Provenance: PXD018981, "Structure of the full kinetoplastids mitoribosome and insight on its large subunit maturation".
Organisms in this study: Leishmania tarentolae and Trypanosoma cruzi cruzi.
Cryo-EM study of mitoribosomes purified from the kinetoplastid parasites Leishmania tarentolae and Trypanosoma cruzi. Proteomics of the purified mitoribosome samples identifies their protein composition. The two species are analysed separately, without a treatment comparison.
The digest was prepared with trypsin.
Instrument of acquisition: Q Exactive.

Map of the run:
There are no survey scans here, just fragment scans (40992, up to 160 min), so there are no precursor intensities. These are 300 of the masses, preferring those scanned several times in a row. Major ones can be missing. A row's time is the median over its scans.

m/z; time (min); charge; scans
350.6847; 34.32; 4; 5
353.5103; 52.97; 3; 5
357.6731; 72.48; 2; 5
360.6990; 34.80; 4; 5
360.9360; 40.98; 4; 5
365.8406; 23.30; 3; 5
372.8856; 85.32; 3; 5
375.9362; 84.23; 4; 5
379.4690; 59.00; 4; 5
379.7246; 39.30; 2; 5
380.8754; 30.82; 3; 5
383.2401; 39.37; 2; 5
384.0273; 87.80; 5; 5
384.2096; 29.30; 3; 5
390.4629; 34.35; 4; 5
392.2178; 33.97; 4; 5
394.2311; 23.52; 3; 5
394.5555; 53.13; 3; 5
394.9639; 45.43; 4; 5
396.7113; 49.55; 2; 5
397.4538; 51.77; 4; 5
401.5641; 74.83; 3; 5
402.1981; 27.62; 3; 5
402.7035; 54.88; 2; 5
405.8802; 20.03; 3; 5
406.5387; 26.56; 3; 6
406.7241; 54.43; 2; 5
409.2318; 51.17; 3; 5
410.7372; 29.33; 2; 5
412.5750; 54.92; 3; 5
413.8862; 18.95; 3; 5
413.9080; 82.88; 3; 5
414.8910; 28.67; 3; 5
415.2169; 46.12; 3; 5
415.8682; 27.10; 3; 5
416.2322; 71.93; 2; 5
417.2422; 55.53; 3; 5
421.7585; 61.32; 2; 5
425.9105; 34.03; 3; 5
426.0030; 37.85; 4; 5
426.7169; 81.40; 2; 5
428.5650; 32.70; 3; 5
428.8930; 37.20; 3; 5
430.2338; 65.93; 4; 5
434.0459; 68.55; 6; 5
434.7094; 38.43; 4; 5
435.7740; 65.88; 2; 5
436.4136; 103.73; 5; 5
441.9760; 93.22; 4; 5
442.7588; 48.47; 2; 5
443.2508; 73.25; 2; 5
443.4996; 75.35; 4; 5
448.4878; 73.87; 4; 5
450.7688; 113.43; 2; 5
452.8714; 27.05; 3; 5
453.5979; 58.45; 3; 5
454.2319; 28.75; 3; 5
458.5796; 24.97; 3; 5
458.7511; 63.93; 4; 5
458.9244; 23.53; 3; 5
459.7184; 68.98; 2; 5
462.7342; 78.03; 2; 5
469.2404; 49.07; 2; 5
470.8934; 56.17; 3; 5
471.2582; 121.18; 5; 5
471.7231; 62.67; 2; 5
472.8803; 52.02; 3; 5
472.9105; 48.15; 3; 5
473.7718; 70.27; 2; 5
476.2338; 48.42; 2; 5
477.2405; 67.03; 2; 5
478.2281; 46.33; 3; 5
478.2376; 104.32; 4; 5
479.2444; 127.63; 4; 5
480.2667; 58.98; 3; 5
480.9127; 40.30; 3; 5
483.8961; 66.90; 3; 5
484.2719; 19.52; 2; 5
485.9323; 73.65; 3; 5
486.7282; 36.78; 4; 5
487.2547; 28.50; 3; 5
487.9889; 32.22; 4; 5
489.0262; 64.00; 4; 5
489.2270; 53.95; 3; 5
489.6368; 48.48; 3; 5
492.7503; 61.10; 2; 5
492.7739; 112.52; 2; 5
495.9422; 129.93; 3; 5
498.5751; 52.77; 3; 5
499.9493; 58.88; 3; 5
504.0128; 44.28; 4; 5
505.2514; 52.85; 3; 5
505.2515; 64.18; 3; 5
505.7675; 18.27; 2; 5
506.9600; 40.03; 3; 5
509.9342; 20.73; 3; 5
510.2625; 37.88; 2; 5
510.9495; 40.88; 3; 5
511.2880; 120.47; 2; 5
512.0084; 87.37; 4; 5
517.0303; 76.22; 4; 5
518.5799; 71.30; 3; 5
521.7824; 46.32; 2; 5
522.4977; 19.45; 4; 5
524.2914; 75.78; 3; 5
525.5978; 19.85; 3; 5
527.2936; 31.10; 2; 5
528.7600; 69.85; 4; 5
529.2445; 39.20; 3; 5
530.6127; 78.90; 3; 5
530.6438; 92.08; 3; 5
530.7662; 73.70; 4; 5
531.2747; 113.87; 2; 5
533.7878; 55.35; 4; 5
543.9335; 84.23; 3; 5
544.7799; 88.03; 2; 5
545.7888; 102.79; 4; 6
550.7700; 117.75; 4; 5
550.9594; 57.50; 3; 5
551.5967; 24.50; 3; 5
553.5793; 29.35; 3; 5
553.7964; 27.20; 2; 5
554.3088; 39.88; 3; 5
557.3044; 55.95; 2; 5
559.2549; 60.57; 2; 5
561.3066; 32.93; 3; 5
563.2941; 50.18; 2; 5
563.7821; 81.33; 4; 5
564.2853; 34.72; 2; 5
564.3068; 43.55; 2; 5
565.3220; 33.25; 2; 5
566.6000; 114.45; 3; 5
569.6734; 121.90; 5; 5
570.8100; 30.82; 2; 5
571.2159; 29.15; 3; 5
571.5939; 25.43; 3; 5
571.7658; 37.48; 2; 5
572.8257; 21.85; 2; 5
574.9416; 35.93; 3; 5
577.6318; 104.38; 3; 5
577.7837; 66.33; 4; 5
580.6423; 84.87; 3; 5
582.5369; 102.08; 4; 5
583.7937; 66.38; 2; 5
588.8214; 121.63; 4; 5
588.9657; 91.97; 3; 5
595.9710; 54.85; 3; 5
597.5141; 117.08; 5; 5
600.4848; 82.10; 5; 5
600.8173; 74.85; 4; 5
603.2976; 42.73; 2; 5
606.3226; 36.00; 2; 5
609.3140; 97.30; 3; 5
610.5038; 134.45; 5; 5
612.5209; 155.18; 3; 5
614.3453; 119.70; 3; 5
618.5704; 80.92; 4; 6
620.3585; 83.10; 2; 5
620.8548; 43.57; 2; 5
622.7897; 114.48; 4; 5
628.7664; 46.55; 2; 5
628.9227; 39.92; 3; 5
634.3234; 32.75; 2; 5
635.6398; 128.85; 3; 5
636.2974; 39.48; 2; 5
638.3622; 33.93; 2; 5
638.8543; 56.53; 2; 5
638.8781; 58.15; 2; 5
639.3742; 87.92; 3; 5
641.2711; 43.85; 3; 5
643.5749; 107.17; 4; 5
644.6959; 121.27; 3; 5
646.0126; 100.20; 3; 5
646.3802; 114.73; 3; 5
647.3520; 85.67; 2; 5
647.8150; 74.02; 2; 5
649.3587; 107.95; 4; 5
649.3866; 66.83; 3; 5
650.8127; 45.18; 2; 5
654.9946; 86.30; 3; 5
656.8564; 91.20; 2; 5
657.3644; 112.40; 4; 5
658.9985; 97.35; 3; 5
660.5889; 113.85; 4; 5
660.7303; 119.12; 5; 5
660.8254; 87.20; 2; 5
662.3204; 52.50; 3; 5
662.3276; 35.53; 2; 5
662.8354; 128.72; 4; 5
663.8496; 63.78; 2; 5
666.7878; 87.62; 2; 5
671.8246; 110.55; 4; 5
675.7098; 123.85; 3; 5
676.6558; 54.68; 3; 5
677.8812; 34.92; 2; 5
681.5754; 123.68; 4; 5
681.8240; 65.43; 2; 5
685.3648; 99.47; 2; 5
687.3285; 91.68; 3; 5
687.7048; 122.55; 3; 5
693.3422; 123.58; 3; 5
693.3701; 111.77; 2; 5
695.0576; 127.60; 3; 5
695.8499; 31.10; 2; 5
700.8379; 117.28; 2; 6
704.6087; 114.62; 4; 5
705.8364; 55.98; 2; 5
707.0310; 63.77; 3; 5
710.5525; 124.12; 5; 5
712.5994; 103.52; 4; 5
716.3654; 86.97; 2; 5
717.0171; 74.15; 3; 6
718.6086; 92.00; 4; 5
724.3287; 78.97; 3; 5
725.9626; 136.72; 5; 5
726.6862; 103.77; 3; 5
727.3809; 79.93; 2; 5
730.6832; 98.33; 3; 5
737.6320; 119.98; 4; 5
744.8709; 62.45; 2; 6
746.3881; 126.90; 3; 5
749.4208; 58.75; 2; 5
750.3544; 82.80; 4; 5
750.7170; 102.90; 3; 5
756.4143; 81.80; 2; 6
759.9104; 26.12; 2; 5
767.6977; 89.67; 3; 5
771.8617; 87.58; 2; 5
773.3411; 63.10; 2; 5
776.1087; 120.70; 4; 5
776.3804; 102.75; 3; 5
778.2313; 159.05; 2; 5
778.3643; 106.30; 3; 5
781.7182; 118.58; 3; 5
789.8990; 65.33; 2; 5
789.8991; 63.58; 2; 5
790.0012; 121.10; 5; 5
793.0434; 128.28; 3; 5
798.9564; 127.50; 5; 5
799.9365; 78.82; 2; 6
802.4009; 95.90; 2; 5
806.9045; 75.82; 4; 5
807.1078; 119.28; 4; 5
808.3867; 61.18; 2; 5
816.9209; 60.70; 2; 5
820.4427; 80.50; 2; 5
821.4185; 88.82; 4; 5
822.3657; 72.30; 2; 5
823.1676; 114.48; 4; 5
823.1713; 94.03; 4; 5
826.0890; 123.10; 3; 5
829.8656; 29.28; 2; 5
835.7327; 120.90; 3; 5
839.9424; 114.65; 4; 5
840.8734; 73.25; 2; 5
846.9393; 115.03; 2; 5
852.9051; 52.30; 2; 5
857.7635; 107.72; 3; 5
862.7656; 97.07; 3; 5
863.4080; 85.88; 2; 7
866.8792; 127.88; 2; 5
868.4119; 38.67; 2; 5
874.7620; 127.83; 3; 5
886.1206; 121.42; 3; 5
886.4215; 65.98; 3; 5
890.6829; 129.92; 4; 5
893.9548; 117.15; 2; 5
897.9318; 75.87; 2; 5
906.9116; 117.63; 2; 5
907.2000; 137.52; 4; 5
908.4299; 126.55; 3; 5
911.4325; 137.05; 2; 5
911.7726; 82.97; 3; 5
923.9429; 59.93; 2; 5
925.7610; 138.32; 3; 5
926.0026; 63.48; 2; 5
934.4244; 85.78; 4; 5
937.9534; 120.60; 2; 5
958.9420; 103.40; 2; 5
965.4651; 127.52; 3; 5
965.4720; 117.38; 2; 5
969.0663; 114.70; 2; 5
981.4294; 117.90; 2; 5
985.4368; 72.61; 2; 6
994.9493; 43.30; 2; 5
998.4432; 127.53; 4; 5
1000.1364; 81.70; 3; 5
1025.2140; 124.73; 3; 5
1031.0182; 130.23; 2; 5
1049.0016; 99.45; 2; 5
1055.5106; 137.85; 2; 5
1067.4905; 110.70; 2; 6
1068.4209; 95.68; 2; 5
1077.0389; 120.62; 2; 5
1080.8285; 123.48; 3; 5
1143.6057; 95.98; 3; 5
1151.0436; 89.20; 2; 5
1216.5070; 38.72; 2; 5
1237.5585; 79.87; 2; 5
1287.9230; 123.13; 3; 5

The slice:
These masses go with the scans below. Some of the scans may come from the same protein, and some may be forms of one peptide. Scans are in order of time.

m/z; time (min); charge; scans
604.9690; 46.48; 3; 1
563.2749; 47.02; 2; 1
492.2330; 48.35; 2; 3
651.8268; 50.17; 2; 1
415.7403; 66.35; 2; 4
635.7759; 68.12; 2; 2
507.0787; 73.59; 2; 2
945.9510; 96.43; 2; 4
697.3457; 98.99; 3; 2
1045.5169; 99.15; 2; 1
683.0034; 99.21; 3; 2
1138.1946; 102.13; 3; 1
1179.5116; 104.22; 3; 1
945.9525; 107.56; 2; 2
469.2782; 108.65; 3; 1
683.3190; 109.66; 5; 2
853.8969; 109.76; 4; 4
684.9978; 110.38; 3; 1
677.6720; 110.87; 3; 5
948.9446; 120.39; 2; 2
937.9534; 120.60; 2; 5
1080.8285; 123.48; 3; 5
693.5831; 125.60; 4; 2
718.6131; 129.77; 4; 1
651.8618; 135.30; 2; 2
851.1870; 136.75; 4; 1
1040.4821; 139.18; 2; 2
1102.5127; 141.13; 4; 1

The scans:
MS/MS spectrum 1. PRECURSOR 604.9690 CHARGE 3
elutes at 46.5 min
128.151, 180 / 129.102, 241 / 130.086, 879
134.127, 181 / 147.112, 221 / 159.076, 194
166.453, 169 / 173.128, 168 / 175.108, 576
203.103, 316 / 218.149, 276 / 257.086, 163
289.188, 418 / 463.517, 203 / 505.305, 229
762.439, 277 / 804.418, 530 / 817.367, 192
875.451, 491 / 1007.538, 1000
First choice: not identified

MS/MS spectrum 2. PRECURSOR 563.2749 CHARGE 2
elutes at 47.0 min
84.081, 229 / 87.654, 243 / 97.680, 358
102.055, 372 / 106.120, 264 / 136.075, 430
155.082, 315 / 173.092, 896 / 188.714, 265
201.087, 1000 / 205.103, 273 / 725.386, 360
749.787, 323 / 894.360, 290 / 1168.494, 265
First choice: AEAESLYQSK, 60%
From: Keratin, type II cytoskeletal 1 (KRT1, P04264, Homo sapiens) (or a close relative), a common contaminant, if the peptide is right
Peak assignments: 201.087 is b2; 173.092 is a2; 136.075 is immonium Y; 102.055 is immonium E; 725.386 is y6; 84.081 is immonium K-NH3

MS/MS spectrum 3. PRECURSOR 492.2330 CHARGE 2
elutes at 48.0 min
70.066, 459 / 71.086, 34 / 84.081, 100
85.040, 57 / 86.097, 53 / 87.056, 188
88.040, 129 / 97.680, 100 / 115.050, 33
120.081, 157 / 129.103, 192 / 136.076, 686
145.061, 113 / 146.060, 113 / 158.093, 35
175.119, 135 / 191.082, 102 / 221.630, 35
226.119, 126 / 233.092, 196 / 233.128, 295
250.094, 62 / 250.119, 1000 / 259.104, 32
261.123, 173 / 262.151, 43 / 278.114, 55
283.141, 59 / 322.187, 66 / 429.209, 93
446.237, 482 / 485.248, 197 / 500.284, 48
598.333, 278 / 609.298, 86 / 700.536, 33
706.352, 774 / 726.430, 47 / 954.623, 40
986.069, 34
First choice: NYPYPSSR, 99%
From: Uncharacterized protein (C4B63_8g195, A0A2V2VUP5, Trypanosoma cruzi)
Peak assignments: 250.119 is a2; 706.352 is y6; 136.076 is immonium Y; 446.237 is y4; 70.066 is immonium P; 233.128 is internal YP-CO; 87.056 is a1; 261.123 is internal YP; 175.119 is y1; 429.209 is y4-NH3; 609.298 is y5; 278.114 is b2; 262.151 is y2; 158.093 is y1-NH3
Looks chimeric with: SGNKLYFR, charge 2, m/z 492.77; its peaks: 145.061 is b2; 259.104 is b3; 322.187 is y2; 485.248 is y3; 500.284 is b5; 598.333 is y4; 726.430 is y5

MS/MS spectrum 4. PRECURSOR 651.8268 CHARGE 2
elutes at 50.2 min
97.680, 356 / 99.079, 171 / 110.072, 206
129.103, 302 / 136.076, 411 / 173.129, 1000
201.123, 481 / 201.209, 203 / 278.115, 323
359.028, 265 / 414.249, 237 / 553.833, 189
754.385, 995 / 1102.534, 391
First choice: TVYNAPQDAPAR, 90%
From: Uncharacterized protein (LtaPh_0306200, A0A640K7P3)
Peak assignments: 173.129 is a2; 754.385 is y7; 201.123 is b2; 136.076 is immonium Y; 1102.534 is y10; 278.115 is internal YN; 414.249 is y4

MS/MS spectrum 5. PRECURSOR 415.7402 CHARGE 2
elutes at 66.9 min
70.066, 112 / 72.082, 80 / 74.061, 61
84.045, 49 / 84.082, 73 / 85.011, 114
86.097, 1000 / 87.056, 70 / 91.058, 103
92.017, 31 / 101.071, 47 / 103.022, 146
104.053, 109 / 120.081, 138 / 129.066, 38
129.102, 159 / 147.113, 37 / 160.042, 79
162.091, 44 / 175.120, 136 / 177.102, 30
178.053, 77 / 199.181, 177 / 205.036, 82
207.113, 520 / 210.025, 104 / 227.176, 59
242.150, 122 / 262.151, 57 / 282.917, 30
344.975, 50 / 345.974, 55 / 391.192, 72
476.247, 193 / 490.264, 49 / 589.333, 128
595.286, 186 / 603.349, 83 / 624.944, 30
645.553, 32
First choice: QLVDLSR, 45% or AGLLSVDR, 15%
From: Uncharacterized protein (ECC02_000621, A0A7J6YJB8, Trypanosoma cruzi), if the peptide is right
Peak assignments for the first candidate: 86.097 is immonium L/I; 175.120 is y1; 589.333 is y5; 242.150 is b2; 72.082 is immonium V; 262.151 is y2; 84.045 is immonium Q-NH3; 490.264 is y4; 101.071 is a1

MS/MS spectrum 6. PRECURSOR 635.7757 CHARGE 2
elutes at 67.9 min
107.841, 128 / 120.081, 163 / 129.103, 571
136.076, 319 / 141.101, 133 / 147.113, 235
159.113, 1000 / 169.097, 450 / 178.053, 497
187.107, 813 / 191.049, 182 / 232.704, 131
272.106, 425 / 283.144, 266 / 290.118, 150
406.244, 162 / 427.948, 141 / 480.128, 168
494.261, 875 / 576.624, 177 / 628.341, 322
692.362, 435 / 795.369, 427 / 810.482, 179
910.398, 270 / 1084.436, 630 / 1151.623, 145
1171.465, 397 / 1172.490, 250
First choice: VSCADCPTPYSK, 99%
From: Pyruvate dehydrogenase E1 component subunit beta (LtaPh_2518000, A0A640KP99)
Peak assignments: 159.113 is a2; 494.261 is y4; 187.107 is b2; 1084.436 is y10; 129.103 is y1-H2O; 169.097 is b2-H2O; 692.362 is y6; 795.369 is y7; 272.106 is b3-H2O; 1171.465 is y11; 136.076 is immonium Y; 910.398 is y8; 147.113 is y1; 191.049 is internal SC; 290.118 is b3

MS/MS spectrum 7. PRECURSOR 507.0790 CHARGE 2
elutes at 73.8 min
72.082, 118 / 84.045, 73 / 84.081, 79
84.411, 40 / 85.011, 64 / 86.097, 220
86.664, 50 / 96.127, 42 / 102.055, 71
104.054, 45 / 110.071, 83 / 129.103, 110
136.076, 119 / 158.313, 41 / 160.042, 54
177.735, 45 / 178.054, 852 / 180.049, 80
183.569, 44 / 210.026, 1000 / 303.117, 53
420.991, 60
First choice: no peptide assigned

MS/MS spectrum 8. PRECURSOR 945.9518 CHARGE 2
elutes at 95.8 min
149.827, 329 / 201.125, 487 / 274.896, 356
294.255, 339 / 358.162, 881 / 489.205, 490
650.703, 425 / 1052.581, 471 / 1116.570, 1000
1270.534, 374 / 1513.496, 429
First choice: DIEMASQPQVADVM(+15.99)AAAK, 60%
From: Pyruvate dehydrogenase E1 component subunit beta (LtaPh_2518000, A0A640KP99), if the peptide is right
Peak assignments: 1116.570 is y11; 358.162 is b3; 489.205 is b4; 201.125 is a2

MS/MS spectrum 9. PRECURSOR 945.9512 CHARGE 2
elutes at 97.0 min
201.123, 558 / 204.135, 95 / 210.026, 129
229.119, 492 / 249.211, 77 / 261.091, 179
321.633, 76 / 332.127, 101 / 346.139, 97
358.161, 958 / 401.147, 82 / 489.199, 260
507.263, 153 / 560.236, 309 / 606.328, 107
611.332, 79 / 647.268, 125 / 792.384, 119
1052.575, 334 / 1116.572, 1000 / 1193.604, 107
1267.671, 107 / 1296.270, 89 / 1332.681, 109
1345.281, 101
First choice: DIEMASQPQVADVM(+15.99)AAAK, 99%
From: Pyruvate dehydrogenase E1 component subunit beta (LtaPh_2518000, A0A640KP99)
Peak assignments: 1116.572 is y11; 358.161 is b3; 201.123 is a2; 229.119 is b2; 1052.575 is y11-CH4SO; 560.236 is b5; 489.199 is b4; 261.091 is internal EM; 507.263 is y5; 647.268 is b6; 792.384 is y8; 606.328 is y6; 1267.671 is y13-CH4SO; 332.127 is internal EMA

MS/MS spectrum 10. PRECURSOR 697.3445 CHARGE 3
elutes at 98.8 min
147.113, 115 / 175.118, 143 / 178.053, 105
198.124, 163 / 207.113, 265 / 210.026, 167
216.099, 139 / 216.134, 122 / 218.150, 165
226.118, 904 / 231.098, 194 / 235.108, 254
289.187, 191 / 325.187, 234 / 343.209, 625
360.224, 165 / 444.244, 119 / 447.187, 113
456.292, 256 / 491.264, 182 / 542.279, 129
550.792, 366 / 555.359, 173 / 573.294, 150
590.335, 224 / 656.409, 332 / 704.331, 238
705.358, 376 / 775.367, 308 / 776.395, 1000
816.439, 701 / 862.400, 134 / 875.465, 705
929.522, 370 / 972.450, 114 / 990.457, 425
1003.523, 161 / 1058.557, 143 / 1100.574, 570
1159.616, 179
First choice: SKDIEMASQPQVADVMAAAK, 99%
From: Pyruvate dehydrogenase E1 component subunit beta (LtaPh_2518000, A0A640KP99)
Peak assignments: 776.395 is y8; 226.118 is internal QP; 875.465 is y9; 1100.574 is y11; 990.457 is b9; 705.358 is y7; 550.792 is y11++; 775.367 is b7; 704.331 is b6; 325.187 is internal PQV; 590.335 is y6; 289.187 is y3; 491.264 is y5; 218.150 is y2; 360.224 is y4; 198.124 is b2-H2O; 1003.523 is y10; 573.294 is b5; 216.099 is internal SQ; 862.400 is b8; 542.279 is y11-NH3++; 216.134 is b2; 444.244 is b4; 147.113 is y1

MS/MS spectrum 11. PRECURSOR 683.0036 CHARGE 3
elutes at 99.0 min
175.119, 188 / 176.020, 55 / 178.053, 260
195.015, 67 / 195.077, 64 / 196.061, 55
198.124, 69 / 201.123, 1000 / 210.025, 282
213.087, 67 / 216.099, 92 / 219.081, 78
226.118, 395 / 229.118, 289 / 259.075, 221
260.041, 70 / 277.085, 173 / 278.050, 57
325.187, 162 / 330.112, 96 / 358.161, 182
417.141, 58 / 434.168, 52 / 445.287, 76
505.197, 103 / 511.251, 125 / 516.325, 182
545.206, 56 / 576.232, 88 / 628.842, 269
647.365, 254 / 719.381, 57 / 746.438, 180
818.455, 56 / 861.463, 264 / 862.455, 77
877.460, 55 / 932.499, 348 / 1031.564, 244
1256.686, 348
First choice: DIEM(+15.99)ASQPQVADVMAAAKR, 99%
From: Pyruvate dehydrogenase E1 component subunit beta (LtaPh_2518000, A0A640KP99)
Peak assignments: 201.123 is a2; 226.118 is internal QP; 1256.686 is y12; 932.499 is y9; 229.118 is b2; 628.842 is y12++; 861.463 is y8; 647.365 is y6; 1031.564 is y10; 259.075 is internal EM(+15.99)-H2O; 175.119 is y1; 358.161 is b3; 516.325 is y5; 746.438 is y7; 277.085 is internal EM(+15.99); 325.187 is internal PQV; 511.251 is internal PQVAD; 505.197 is b4; 216.099 is internal SQ; 576.232 is b5; 219.081 is internal M(+15.99)A; 445.287 is y4; 198.124 is internal QP-CO; 434.168 is internal M(+15.99)ASQ

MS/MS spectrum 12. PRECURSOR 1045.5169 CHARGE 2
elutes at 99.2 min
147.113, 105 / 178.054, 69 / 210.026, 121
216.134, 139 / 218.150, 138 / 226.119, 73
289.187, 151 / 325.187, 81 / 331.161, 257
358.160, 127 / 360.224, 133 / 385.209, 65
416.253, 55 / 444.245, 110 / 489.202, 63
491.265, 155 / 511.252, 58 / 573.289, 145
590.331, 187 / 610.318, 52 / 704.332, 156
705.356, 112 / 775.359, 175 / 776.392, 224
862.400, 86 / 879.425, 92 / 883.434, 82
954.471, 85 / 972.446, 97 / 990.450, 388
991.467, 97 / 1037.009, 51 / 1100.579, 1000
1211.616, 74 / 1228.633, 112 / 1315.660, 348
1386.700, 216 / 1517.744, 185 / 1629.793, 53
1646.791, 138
The same neutral mass as scan 10, at another charge and at about the same time. Recurring here: that scan's y2, y3, y4, y5, y6, y7, y8 and y11.
First choice: SKDIEMASQPQVADVMAAAK, 99%
From: Pyruvate dehydrogenase E1 component subunit beta (LtaPh_2518000, A0A640KP99)
Peak assignments: 1100.579 is y11; 990.450 is b9; 1315.660 is y13; 331.161 is b3; 776.392 is y8; 1386.700 is y14; 590.331 is y6; 1517.744 is y15; 775.359 is b7; 704.332 is b6; 491.265 is y5; 289.187 is y3; 573.289 is b5; 216.134 is b2; 218.150 is y2; 1646.791 is y16; 360.224 is y4; 358.160 is internal DIE; 1228.633 is y12; 705.356 is y7; 444.245 is b4; 147.113 is y1; 862.400 is b8; 325.187 is internal PQV; 1211.616 is y12-NH3; 226.119 is internal QP; 385.209 is internal VADV; 489.202 is internal DIEM; 511.252 is internal PQVAD; 416.253 is a4; 610.318 is internal PQVADV; 1037.009 is precursor-NH3++

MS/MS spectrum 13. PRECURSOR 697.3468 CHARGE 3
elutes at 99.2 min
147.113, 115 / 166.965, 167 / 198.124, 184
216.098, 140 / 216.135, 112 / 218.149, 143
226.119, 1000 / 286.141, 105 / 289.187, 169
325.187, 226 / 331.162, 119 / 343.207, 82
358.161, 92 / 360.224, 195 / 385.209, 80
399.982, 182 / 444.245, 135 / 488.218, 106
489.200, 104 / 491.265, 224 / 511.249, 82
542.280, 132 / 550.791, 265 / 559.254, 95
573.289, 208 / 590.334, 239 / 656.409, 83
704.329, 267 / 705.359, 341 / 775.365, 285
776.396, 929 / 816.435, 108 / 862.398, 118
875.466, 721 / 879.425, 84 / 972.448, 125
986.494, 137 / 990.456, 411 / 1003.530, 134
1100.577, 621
The same neutral mass as scan 12, in a different charge state and at about the same time. Shared peaks include scan 12's y2, y3, y4, y5, y6, y7, y8 and y11.
First choice: SKDIEMASQPQVADVMAAAK, 99%
From: Pyruvate dehydrogenase E1 component subunit beta (LtaPh_2518000, A0A640KP99)
Peak assignments: 226.119 is internal QP; 776.396 is y8; 875.466 is y9; 1100.577 is y11; 990.456 is b9; 705.359 is y7; 775.365 is b7; 704.329 is b6; 550.791 is y11++; 590.334 is y6; 325.187 is internal PQV; 491.265 is y5; 573.289 is b5; 360.224 is y4; 198.124 is b2-H2O; 289.187 is y3; 218.149 is y2; 216.098 is internal SQ; 986.494 is y10-NH3; 444.245 is b4; 1003.530 is y10; 542.280 is y11-NH3++; 331.162 is b3; 862.398 is b8; 147.113 is y1; 216.135 is b2; 286.141 is internal VAD; 489.200 is internal DIEM; 358.161 is internal DIE; 511.249 is internal PQVAD; 385.209 is internal VADV

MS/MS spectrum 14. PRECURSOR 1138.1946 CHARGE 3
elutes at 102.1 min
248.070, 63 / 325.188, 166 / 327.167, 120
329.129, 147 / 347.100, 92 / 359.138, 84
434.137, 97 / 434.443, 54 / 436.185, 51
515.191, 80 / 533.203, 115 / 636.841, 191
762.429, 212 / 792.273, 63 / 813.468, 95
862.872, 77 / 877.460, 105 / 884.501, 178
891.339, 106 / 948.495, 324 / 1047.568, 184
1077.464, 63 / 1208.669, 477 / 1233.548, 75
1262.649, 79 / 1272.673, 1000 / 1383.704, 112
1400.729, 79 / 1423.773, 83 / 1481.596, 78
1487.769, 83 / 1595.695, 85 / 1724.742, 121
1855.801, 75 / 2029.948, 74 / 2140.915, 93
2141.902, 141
First choice: VSC(+57.02)ADC(+57.02)PTPYSKDIEMASQPQVADVM(+15.99)AAAKR, 90%
From: Pyruvate dehydrogenase E1 component subunit beta (LtaPh_2518000, A0A640KP99)
Peak assignments: 1272.673 is y12; 1208.669 is y12-CH4SO; 948.495 is y9; 762.429 is y7; 636.841 is y12++; 1047.568 is y10; 884.501 is y9-CH4SO; 325.188 is internal PQV; 329.129 is b3-H2O; 2141.902 is b19 13C; 533.203 is b5; 1383.704 is y13-NH3; 891.339 is b8; 877.460 is y8; 434.137 is internal SC(+57.02)AD; 2140.915 is b19; 347.100 is internal C(+57.02)AD; 359.138 is internal C(+57.02)PT; 1423.773 is y14-CH4SO; 1487.769 is y14; 515.191 is b5-H2O; 1400.729 is y13; 1481.596 is b13; 2029.948 is y19-NH3; 248.070 is internal SC(+57.02)

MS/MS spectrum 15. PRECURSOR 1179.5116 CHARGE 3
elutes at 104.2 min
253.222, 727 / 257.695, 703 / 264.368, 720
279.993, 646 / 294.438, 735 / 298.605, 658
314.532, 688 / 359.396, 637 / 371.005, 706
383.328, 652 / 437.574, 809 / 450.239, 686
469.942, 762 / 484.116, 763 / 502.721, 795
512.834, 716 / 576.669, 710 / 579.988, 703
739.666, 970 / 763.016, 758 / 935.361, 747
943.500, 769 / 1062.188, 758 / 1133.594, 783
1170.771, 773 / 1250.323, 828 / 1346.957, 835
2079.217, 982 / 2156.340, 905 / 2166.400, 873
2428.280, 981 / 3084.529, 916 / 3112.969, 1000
First choice: unknown

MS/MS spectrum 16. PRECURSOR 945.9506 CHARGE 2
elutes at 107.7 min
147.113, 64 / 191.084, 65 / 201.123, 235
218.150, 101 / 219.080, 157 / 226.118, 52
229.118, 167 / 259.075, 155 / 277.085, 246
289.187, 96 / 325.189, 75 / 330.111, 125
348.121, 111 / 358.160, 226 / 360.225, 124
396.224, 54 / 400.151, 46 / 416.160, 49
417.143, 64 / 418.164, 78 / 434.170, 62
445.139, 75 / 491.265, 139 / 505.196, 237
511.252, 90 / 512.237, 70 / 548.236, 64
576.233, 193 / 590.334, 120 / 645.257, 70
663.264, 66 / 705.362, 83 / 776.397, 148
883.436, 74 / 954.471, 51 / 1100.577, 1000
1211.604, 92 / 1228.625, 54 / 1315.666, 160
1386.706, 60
Relative to scan 11, the neutral mass is about 156.10 Da lighter. Recurring here: scan 11's b2, b3, b4 and b5. Shifted by that mass: that scan's y4 to 289.187 (y3 here), y5 to 360.225 (y4 here), y6 to 491.265 (y5 here), y7 to 590.334 (y6 here), y8 to 705.362 (y7 here).
First choice: DIEM(+15.99)ASQPQVADVMAAAK, 99%
From: Pyruvate dehydrogenase E1 component subunit beta (LtaPh_2518000, A0A640KP99)
Peak assignments: 1100.577 is y11; 277.085 is internal EM(+15.99); 505.196 is b4; 201.123 is a2; 358.160 is b3; 576.233 is b5; 229.118 is b2; 1315.666 is y13; 219.080 is internal M(+15.99)A; 259.075 is internal EM(+15.99)-H2O; 776.397 is y8; 491.265 is y5; 330.111 is internal EM(+15.99)A-H2O; 360.225 is y4; 590.334 is y6; 348.121 is internal EM(+15.99)A; 218.150 is y2; 289.187 is y3; 1211.604 is y12-NH3; 511.252 is internal PQVAD; 705.362 is y7; 325.189 is internal PQV; 512.237 is b5-CH4SO; 645.257 is b6-H2O; 663.264 is b6; 191.084 is internal M(+15.99)A-CO; 548.236 is a5; 147.113 is y1; 434.170 is internal M(+15.99)ASQ; 1386.706 is y14; 396.224 is internal PQVA; 1228.625 is y12; 226.118 is internal QP

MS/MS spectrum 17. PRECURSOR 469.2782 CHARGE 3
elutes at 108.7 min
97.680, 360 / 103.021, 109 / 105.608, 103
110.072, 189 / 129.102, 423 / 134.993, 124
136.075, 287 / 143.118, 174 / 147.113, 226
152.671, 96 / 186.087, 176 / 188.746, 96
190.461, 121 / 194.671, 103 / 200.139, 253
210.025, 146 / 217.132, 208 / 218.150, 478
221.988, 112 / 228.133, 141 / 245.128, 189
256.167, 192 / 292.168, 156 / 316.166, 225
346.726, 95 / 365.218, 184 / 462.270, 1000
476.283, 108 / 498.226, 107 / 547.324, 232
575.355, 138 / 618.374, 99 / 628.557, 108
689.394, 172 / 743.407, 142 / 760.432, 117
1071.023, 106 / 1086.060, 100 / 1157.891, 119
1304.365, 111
First choice: YKLAAVANLPFAK, 99%
From: Uncharacterized protein (C4B63_8g195, A0A2V2VUP5, Trypanosoma cruzi)
Peak assignments: 462.270 is y4; 218.150 is y2; 129.102 is y1-H2O; 136.075 is immonium Y; 200.139 is y2-H2O; 547.324 is b5; 147.113 is y1; 316.166 is internal PFA; 217.132 is internal PF-CO; 256.167 is internal LAA; 245.128 is internal PF; 365.218 is y3; 186.087 is internal AN; 689.394 is y6; 292.168 is b2; 743.407 is y7-NH3; 228.133 is internal NL; 575.355 is y5; 760.432 is y7; 476.283 is b4

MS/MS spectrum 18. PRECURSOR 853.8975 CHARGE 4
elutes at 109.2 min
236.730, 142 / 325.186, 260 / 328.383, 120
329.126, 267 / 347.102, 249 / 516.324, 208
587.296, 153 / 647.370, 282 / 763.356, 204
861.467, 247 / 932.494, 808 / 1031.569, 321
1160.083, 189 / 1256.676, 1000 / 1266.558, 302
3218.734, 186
Relative to scan 11, this peptide measures about 1365.57 Da heavier. The peaks in common include scan 11's y5, y6, y8, y9, y10 and y12.
First choice: VSC(+57.02)ADC(+57.02)PTPYSKDIEM(+15.99)ASQPQVADVMAAAKR, 60%
From: Pyruvate dehydrogenase E1 component subunit beta (LtaPh_2518000, A0A640KP99), if the peptide is right
Peak assignments: 1256.676 is y12; 932.494 is y9; 1031.569 is y10; 647.370 is y6; 329.126 is b3-H2O; 325.186 is internal PQV; 347.102 is internal C(+57.02)AD; 861.467 is y8; 516.324 is y5

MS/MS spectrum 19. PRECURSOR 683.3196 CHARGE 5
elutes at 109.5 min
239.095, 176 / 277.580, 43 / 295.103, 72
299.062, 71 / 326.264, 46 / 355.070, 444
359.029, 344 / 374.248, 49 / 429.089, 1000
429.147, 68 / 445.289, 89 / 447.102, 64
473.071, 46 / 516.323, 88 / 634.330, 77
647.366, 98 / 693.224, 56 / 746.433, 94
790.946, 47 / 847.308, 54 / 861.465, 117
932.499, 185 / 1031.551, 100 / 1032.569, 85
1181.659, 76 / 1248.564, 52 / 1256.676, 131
Against scan 11, the neutral mass is about 1365.57 Da heavier. Recurring here: scan 11's y4, y5, y6, y7, y8, y9, y10 and y12.
First choice: VSC(+57.02)ADC(+57.02)PTPYSKDIEM(+15.99)ASQPQVADVMAAAKR, 90%
From: Pyruvate dehydrogenase E1 component subunit beta (LtaPh_2518000, A0A640KP99)
Peak assignments: 932.499 is y9; 1256.676 is y12; 861.465 is y8; 1031.551 is y10; 647.366 is y6; 746.433 is y7; 445.289 is y4; 516.323 is y5; 693.224 is b6; 374.248 is y3

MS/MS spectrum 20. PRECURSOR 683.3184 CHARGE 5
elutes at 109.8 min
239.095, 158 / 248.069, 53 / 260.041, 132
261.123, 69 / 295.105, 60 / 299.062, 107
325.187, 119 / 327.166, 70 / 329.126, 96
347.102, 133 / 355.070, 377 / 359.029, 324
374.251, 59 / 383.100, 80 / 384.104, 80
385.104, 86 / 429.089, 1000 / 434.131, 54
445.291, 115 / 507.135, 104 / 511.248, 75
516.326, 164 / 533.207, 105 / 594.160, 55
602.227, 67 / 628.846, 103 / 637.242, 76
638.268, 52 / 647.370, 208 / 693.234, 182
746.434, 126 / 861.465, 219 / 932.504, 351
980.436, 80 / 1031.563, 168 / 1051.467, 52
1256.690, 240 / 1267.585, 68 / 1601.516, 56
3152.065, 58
Same precursor as scan 19 and at about the same time. Recurring here: scan 19's y4, y5, y6, y7, y8, y9, y10 and y12.
First choice: VSC(+57.02)ADC(+57.02)PTPYSKDIEM(+15.99)ASQPQVADVMAAAKR, 90%
From: Pyruvate dehydrogenase E1 component subunit beta (LtaPh_2518000, A0A640KP99)
Peak assignments: 932.504 is y9; 1256.690 is y12; 861.465 is y8; 647.370 is y6; 693.234 is b6; 1031.563 is y10; 516.326 is y5; 347.102 is internal C(+57.02)AD; 746.434 is y7; 325.187 is internal PQV; 445.291 is y4; 533.207 is b5; 507.135 is internal C(+57.02)ADC(+57.02); 628.846 is y12++; 329.126 is b3-H2O; 374.251 is y3

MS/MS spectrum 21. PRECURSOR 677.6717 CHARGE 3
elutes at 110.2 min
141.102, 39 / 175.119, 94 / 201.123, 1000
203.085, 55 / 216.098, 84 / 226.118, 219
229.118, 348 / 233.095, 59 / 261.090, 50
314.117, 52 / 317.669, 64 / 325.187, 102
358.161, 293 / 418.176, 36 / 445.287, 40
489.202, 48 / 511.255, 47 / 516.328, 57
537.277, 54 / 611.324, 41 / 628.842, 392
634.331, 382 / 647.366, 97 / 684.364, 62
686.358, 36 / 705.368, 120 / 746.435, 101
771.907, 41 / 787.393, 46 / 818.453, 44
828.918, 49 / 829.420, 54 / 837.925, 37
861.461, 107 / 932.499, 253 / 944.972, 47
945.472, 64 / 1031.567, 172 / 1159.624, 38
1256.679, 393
Against scan 11, this peptide measures about 16.00 Da lighter. Recurring here: scan 11's y5, y6, y7, y8, y9, y10, y12 and y12++. Shifted by that mass: scan 11's b4 to 489.202.
First choice: DIEMASQPQVADVMAAAKR, 99%
From: Pyruvate dehydrogenase E1 component subunit beta (LtaPh_2518000, A0A640KP99)
Peak assignments: 201.123 is a2; 1256.679 is y12; 628.842 is y12++; 229.118 is b2; 358.161 is b3; 932.499 is y9; 226.118 is internal QP; 1031.567 is y10; 861.461 is y8; 325.187 is internal PQV; 746.435 is y7; 647.366 is y6; 175.119 is y1; 216.098 is internal SQ; 684.364 is y13-NH3++; 233.095 is internal EM-CO; 516.328 is y5; 203.085 is internal MA; 829.420 is y16-NH3++ 13C; 261.090 is internal EM; 828.918 is y16-NH3++; 489.202 is b4; 511.255 is internal PQVAD; 771.907 is y15++; 445.287 is y4; 1159.624 is y11; 418.176 is internal MASQ
Looks chimeric with: ILGSHGAGLVNHQSMATVDIAPNFTR, charge 4, m/z 677.35; its peaks: 537.277 is y4; 634.331 is y5; 705.368 is y6; 818.453 is y7

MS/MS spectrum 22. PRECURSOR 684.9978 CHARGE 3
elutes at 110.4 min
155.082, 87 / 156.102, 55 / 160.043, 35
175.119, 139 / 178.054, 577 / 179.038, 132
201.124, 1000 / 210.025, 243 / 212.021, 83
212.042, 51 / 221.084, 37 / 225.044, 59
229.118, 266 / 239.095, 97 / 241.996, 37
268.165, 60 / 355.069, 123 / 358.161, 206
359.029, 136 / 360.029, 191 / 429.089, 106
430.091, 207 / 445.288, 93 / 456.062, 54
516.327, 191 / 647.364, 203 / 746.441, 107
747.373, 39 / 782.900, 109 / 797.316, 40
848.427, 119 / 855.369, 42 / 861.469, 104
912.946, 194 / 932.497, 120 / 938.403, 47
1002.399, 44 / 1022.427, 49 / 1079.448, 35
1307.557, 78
First choice: not identified

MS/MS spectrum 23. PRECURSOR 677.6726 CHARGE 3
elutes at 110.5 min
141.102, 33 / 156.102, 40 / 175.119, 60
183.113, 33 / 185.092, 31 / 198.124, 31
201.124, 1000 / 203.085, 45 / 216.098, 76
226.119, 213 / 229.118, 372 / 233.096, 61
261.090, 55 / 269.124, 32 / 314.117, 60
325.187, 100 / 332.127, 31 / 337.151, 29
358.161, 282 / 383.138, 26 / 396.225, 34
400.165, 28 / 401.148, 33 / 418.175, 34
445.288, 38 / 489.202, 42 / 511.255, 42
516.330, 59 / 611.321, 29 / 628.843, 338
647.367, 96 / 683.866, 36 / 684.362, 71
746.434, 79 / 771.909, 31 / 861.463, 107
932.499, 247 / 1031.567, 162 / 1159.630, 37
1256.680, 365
The same precursor as scan 21 and at about the same time. Recurring here: scan 21's y7, y8, y9, y10, y11, y12, y12++ and y15++.
First choice: DIEMASQPQVADVMAAAKR, 99%
From: Pyruvate dehydrogenase E1 component subunit beta (LtaPh_2518000, A0A640KP99)
Peak assignments: 201.124 is a2; 229.118 is b2; 1256.680 is y12; 628.843 is y12++; 358.161 is b3; 932.499 is y9; 226.119 is internal QP; 1031.567 is y10; 861.463 is y8; 325.187 is internal PQV; 647.367 is y6; 746.434 is y7; 216.098 is internal SQ; 684.362 is y13-NH3++; 233.096 is internal EM-CO; 175.119 is y1; 314.117 is internal EMA-H2O; 516.330 is y5; 261.090 is internal EM; 203.085 is internal MA; 489.202 is b4; 511.255 is internal PQVAD; 445.288 is y4; 1159.630 is y11; 683.866 is y13-H2O++; 396.225 is internal PQVA; 418.175 is internal MASQ; 332.127 is internal EMA; 198.124 is internal QP-CO; 771.909 is y15++

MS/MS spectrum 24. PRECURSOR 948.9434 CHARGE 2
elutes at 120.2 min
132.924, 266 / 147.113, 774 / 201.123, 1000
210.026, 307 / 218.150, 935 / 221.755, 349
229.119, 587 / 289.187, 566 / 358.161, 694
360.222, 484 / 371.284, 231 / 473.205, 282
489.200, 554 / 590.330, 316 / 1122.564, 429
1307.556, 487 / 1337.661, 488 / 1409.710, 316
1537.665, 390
Compared with scan 9, the neutral mass is about 5.98 Da heavier. Shared peaks include scan 9's b2, b3 and b4. Moved by the same mass: scan 9's y11 to 1122.564.
First choice: DIEMASQPQVADVMAAAK with a sodium ion in place of a proton (+21.982 Da) (unlocalised), 90%
From: Pyruvate dehydrogenase E1 component subunit beta (LtaPh_2518000, A0A640KP99)
Peak assignments: 201.123 is a2; 218.150 is y2; 147.113 is y1; 358.161 is b3; 229.119 is b2; 289.187 is y3; 489.200 is b4; 1337.661 is y13; 1307.556 is b12; 360.222 is y4; 1122.564 is y11; 1537.665 is b14; 590.330 is y6

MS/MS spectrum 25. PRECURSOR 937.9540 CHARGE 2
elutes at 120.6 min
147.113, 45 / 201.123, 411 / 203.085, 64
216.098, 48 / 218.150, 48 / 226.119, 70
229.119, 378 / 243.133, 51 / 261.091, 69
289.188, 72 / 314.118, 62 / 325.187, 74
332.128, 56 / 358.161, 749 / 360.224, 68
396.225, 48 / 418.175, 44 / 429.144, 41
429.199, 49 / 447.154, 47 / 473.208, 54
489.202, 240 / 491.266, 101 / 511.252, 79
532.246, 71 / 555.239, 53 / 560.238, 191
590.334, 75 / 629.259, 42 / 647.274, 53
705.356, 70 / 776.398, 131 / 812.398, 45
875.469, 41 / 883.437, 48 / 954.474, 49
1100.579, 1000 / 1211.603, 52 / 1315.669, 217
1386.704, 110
Compared with scan 16, this peptide measures about 15.99 Da lighter. Recurring here: scan 16's y4, y5, y6, y7, y8, y11, y13 and y14. Shifted by that mass: that scan's b4 to 489.202, b5 to 560.238, b6 to 647.274.
First choice: DIEMASQPQVADVMAAAK, 99%
From: Pyruvate dehydrogenase E1 component subunit beta (LtaPh_2518000, A0A640KP99)
Peak assignments: 1100.579 is y11; 358.161 is b3; 201.123 is a2; 229.119 is b2; 489.202 is b4; 1315.669 is y13; 560.238 is b5; 776.398 is y8; 1386.704 is y14; 491.266 is y5; 511.252 is internal PQVAD; 590.334 is y6; 325.187 is internal PQV; 289.188 is y3; 532.246 is a5; 226.119 is internal QP; 705.356 is y7; 261.091 is internal EM; 360.224 is y4; 203.085 is internal MA; 314.118 is internal EMA-H2O; 332.128 is internal EMA; 647.274 is b6; 1211.603 is y12-NH3; 243.133 is internal IE; 218.150 is y2; 396.225 is internal PQVA; 216.098 is internal SQ; 147.113 is y1; 418.175 is internal MASQ; 629.259 is b6-H2O; 875.469 is y9

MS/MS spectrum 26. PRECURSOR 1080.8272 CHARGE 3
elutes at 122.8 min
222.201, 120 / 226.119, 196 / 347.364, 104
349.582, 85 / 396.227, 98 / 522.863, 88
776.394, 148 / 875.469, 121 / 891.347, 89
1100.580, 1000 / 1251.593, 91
Relative to scan 13, this peptide measures about 1150.44 Da heavier. Recurring here: scan 13's y8, y9 and y11.
First choice: VSC(+57.02)ADC(+57.02)PTPYSKDIEMASQPQVADVMAAAK, 60%
From: Pyruvate dehydrogenase E1 component subunit beta (LtaPh_2518000, A0A640KP99), if the peptide is right
Peak assignments: 1100.580 is y11; 226.119 is internal QP; 776.394 is y8; 875.469 is y9; 396.227 is internal PQVA; 891.347 is b8

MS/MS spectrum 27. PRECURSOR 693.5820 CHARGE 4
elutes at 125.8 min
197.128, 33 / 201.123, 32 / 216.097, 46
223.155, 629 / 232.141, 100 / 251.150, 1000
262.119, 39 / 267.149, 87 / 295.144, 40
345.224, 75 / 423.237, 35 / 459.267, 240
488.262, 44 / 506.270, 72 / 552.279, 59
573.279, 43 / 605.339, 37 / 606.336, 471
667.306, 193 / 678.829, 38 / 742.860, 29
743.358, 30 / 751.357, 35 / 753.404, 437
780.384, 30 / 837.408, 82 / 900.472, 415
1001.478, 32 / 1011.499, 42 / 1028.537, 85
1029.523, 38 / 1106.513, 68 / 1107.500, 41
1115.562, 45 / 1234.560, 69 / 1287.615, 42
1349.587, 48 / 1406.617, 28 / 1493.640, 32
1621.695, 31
First choice: HLPGTVGMAHSGPNQNGSQFFFNLGR via the M+1 peak, 90%
From: Peptidyl-prolyl cis-trans isomerase (LtaPh_2214200, A0A640KGD5)
Peak assignments: 251.150 is b2; 223.155 is a2; 606.336 is y5; 753.404 is y6; 900.472 is y7; 459.267 is y4; 232.141 is y2; 267.149 is internal FF-CO; 1028.537 is y8; 345.224 is y3; 506.270 is b5; 216.097 is internal SQ; 1115.562 is y9; 488.262 is b5-H2O; 573.279 is b12++; 1011.499 is y8-NH3; 295.144 is internal FF; 262.119 is internal FN; 678.829 is b14++; 605.339 is b6; 201.123 is internal TV; 743.358 is b15++ 13C; 742.860 is b15++

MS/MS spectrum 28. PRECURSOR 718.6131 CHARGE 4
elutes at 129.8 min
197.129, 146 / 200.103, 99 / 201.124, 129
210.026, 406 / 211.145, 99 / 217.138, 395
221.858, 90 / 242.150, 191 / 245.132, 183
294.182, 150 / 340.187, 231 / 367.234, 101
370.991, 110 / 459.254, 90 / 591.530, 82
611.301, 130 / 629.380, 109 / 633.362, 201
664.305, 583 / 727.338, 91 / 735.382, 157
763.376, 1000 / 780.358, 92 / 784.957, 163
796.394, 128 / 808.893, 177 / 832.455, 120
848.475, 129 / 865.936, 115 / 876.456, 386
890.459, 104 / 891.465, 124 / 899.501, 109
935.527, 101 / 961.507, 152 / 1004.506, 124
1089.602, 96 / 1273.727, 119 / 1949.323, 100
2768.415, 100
First choice: no peptide assigned
Several fragments fit a peptide of similar m/z: GRYASEVLQAQTPVVALKEAQPELFK, charge 4, m/z 718.90; its peaks: 294.182 is y2; 633.362 is y5; 664.305 is b6; 763.376 is b7; 832.455 is y7; 876.456 is b8

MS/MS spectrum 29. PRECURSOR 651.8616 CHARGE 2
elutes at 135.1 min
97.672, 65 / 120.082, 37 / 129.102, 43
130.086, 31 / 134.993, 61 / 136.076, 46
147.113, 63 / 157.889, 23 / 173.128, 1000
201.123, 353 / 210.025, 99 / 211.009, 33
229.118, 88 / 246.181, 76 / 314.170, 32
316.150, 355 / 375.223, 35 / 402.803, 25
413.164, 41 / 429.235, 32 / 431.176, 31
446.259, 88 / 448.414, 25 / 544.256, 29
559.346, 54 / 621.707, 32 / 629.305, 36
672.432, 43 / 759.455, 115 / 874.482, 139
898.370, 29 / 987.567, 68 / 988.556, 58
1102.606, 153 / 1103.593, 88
First choice: SLDLDSIIAEVK, 99%
From: Keratin, type II cytoskeletal 1 (KRT1, P04264, Homo sapiens) (or a close relative), a common contaminant
Peak assignments: 173.128 is a2; 316.150 is b3; 201.123 is b2; 1102.606 is y10; 874.482 is y8; 759.455 is y7; 446.259 is y4; 229.118 is internal LD; 246.181 is y2; 987.567 is y9; 147.113 is y1; 559.346 is y5; 129.102 is y1-H2O; 672.432 is y6; 375.223 is y3; 429.235 is b4; 314.170 is internal IAE; 130.086 is y1-NH3; 431.176 is internal DLDS; 544.256 is b5

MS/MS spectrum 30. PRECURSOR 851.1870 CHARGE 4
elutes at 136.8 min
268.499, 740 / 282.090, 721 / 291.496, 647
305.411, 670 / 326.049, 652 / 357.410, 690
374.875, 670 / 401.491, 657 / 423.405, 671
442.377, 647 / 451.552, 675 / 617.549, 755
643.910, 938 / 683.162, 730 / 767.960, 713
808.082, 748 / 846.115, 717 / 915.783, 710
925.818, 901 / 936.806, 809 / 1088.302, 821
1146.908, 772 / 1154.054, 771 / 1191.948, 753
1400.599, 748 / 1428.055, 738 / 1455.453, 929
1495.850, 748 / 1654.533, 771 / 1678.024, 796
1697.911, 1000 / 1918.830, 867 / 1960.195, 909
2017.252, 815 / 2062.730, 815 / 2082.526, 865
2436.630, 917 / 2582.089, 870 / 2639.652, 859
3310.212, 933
First choice: no reliable match

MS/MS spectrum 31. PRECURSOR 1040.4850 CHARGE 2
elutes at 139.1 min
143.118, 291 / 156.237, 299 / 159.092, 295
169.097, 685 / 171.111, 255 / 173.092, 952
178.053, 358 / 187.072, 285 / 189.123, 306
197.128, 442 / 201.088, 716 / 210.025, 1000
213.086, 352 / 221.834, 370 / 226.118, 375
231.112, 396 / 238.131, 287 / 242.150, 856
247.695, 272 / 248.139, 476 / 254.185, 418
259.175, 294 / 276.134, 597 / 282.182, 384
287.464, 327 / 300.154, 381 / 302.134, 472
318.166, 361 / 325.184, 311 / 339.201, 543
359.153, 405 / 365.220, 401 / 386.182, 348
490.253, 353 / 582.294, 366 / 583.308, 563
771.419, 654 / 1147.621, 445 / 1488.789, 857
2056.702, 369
First choice: unidentified

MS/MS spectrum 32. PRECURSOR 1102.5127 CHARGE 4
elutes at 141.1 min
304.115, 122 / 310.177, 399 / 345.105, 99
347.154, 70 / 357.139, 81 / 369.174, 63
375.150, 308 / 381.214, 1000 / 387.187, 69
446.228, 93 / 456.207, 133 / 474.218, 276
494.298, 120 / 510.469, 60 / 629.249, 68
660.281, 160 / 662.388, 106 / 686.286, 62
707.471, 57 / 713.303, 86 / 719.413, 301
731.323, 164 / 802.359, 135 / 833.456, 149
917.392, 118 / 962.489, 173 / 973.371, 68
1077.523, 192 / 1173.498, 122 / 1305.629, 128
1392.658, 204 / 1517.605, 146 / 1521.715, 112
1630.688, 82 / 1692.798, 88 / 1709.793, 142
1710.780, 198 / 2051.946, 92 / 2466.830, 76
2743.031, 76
First choice: none found

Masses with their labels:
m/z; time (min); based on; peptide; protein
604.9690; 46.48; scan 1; unknown; -
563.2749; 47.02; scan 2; AEAESLYQSK (uncertain); KRT1 of Homo sapiens (or a close relative), a contaminant, if the peptide is right
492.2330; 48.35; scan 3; NYPYPSSR; Uncharacterized protein (A0A2V2VUP5)
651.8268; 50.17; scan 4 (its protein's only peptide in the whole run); TVYNAPQDAPAR; Uncharacterized protein (A0A640K7P3) (rests on one peptide)
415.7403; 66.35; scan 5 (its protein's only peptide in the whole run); QLVDLSR (only a guess); Uncharacterized protein (A0A7J6YJB8), if the peptide is right (rests on one peptide)
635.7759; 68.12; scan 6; VSCADCPTPYSK; Pyruvate dehydrogenase E1 component subunit beta (A0A640KP99)
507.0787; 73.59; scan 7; unknown; -
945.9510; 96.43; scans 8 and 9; DIEMASQPQVADVM(+15.99)AAAK; Pyruvate dehydrogenase E1 component subunit beta (A0A640KP99)
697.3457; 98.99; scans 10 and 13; SKDIEMASQPQVADVMAAAK; Pyruvate dehydrogenase E1 component subunit beta (A0A640KP99)
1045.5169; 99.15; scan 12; SKDIEMASQPQVADVMAAAK; Pyruvate dehydrogenase E1 component subunit beta (A0A640KP99)
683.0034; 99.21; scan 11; DIEM(+15.99)ASQPQVADVMAAAKR; Pyruvate dehydrogenase E1 component subunit beta (A0A640KP99)
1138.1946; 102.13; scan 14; VSC(+57.02)ADC(+57.02)PTPYSKDIEMASQPQVADVM(+15.99)AAAKR; Pyruvate dehydrogenase E1 component subunit beta (A0A640KP99)
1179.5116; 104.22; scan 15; unknown; -
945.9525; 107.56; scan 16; DIEM(+15.99)ASQPQVADVMAAAK; Pyruvate dehydrogenase E1 component subunit beta (A0A640KP99)
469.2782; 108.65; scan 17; YKLAAVANLPFAK; Uncharacterized protein (A0A2V2VUP5)
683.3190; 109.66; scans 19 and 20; VSC(+57.02)ADC(+57.02)PTPYSKDIEM(+15.99)ASQPQVADVMAAAKR; Pyruvate dehydrogenase E1 component subunit beta (A0A640KP99)
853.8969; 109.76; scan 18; VSC(+57.02)ADC(+57.02)PTPYSKDIEM(+15.99)ASQPQVADVMAAAKR (uncertain); Pyruvate dehydrogenase E1 component subunit beta (A0A640KP99), if the peptide is right
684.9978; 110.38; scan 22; unknown; -
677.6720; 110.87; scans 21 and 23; DIEMASQPQVADVMAAAKR; Pyruvate dehydrogenase E1 component subunit beta (A0A640KP99)
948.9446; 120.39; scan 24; DIEMASQPQVADVMAAAK plus a sodium ion in place of a proton (+21.982 Da), site not determined; Pyruvate dehydrogenase E1 component subunit beta (A0A640KP99)
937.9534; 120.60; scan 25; DIEMASQPQVADVMAAAK; Pyruvate dehydrogenase E1 component subunit beta (A0A640KP99)
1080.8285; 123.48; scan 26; VSC(+57.02)ADC(+57.02)PTPYSKDIEMASQPQVADVMAAAK (uncertain); Pyruvate dehydrogenase E1 component subunit beta (A0A640KP99), if the peptide is right
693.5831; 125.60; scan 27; HLPGTVGMAHSGPNQNGSQFFFNLGR via the M+1 peak; Peptidyl-prolyl cis-trans isomerase (A0A640KGD5)
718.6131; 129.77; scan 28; unknown; -
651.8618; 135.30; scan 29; SLDLDSIIAEVK; KRT1 of Homo sapiens (or a close relative), a contaminant
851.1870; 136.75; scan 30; unknown; -
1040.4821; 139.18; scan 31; unknown; -
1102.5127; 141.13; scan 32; unknown; -

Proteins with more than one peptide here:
- Scans 3 and 17: 2 peptides of Uncharacterized protein (C4B63_8g195, A0A2V2VUP5, Trypanosoma cruzi). These scans cover residues 213-220 and 242-254 of its 307 residues.
- Scans 6, 9, 10, 11, 12, 13, 14, 16, 19, 20, 21, 23, 24 and 25: 5 peptides of Pyruvate dehydrogenase E1 component subunit beta (LtaPh_2518000, A0A640KP99). These scans cover residues 317-347 of its 350 residues. Scans 8, 18 and 26 may belong here too.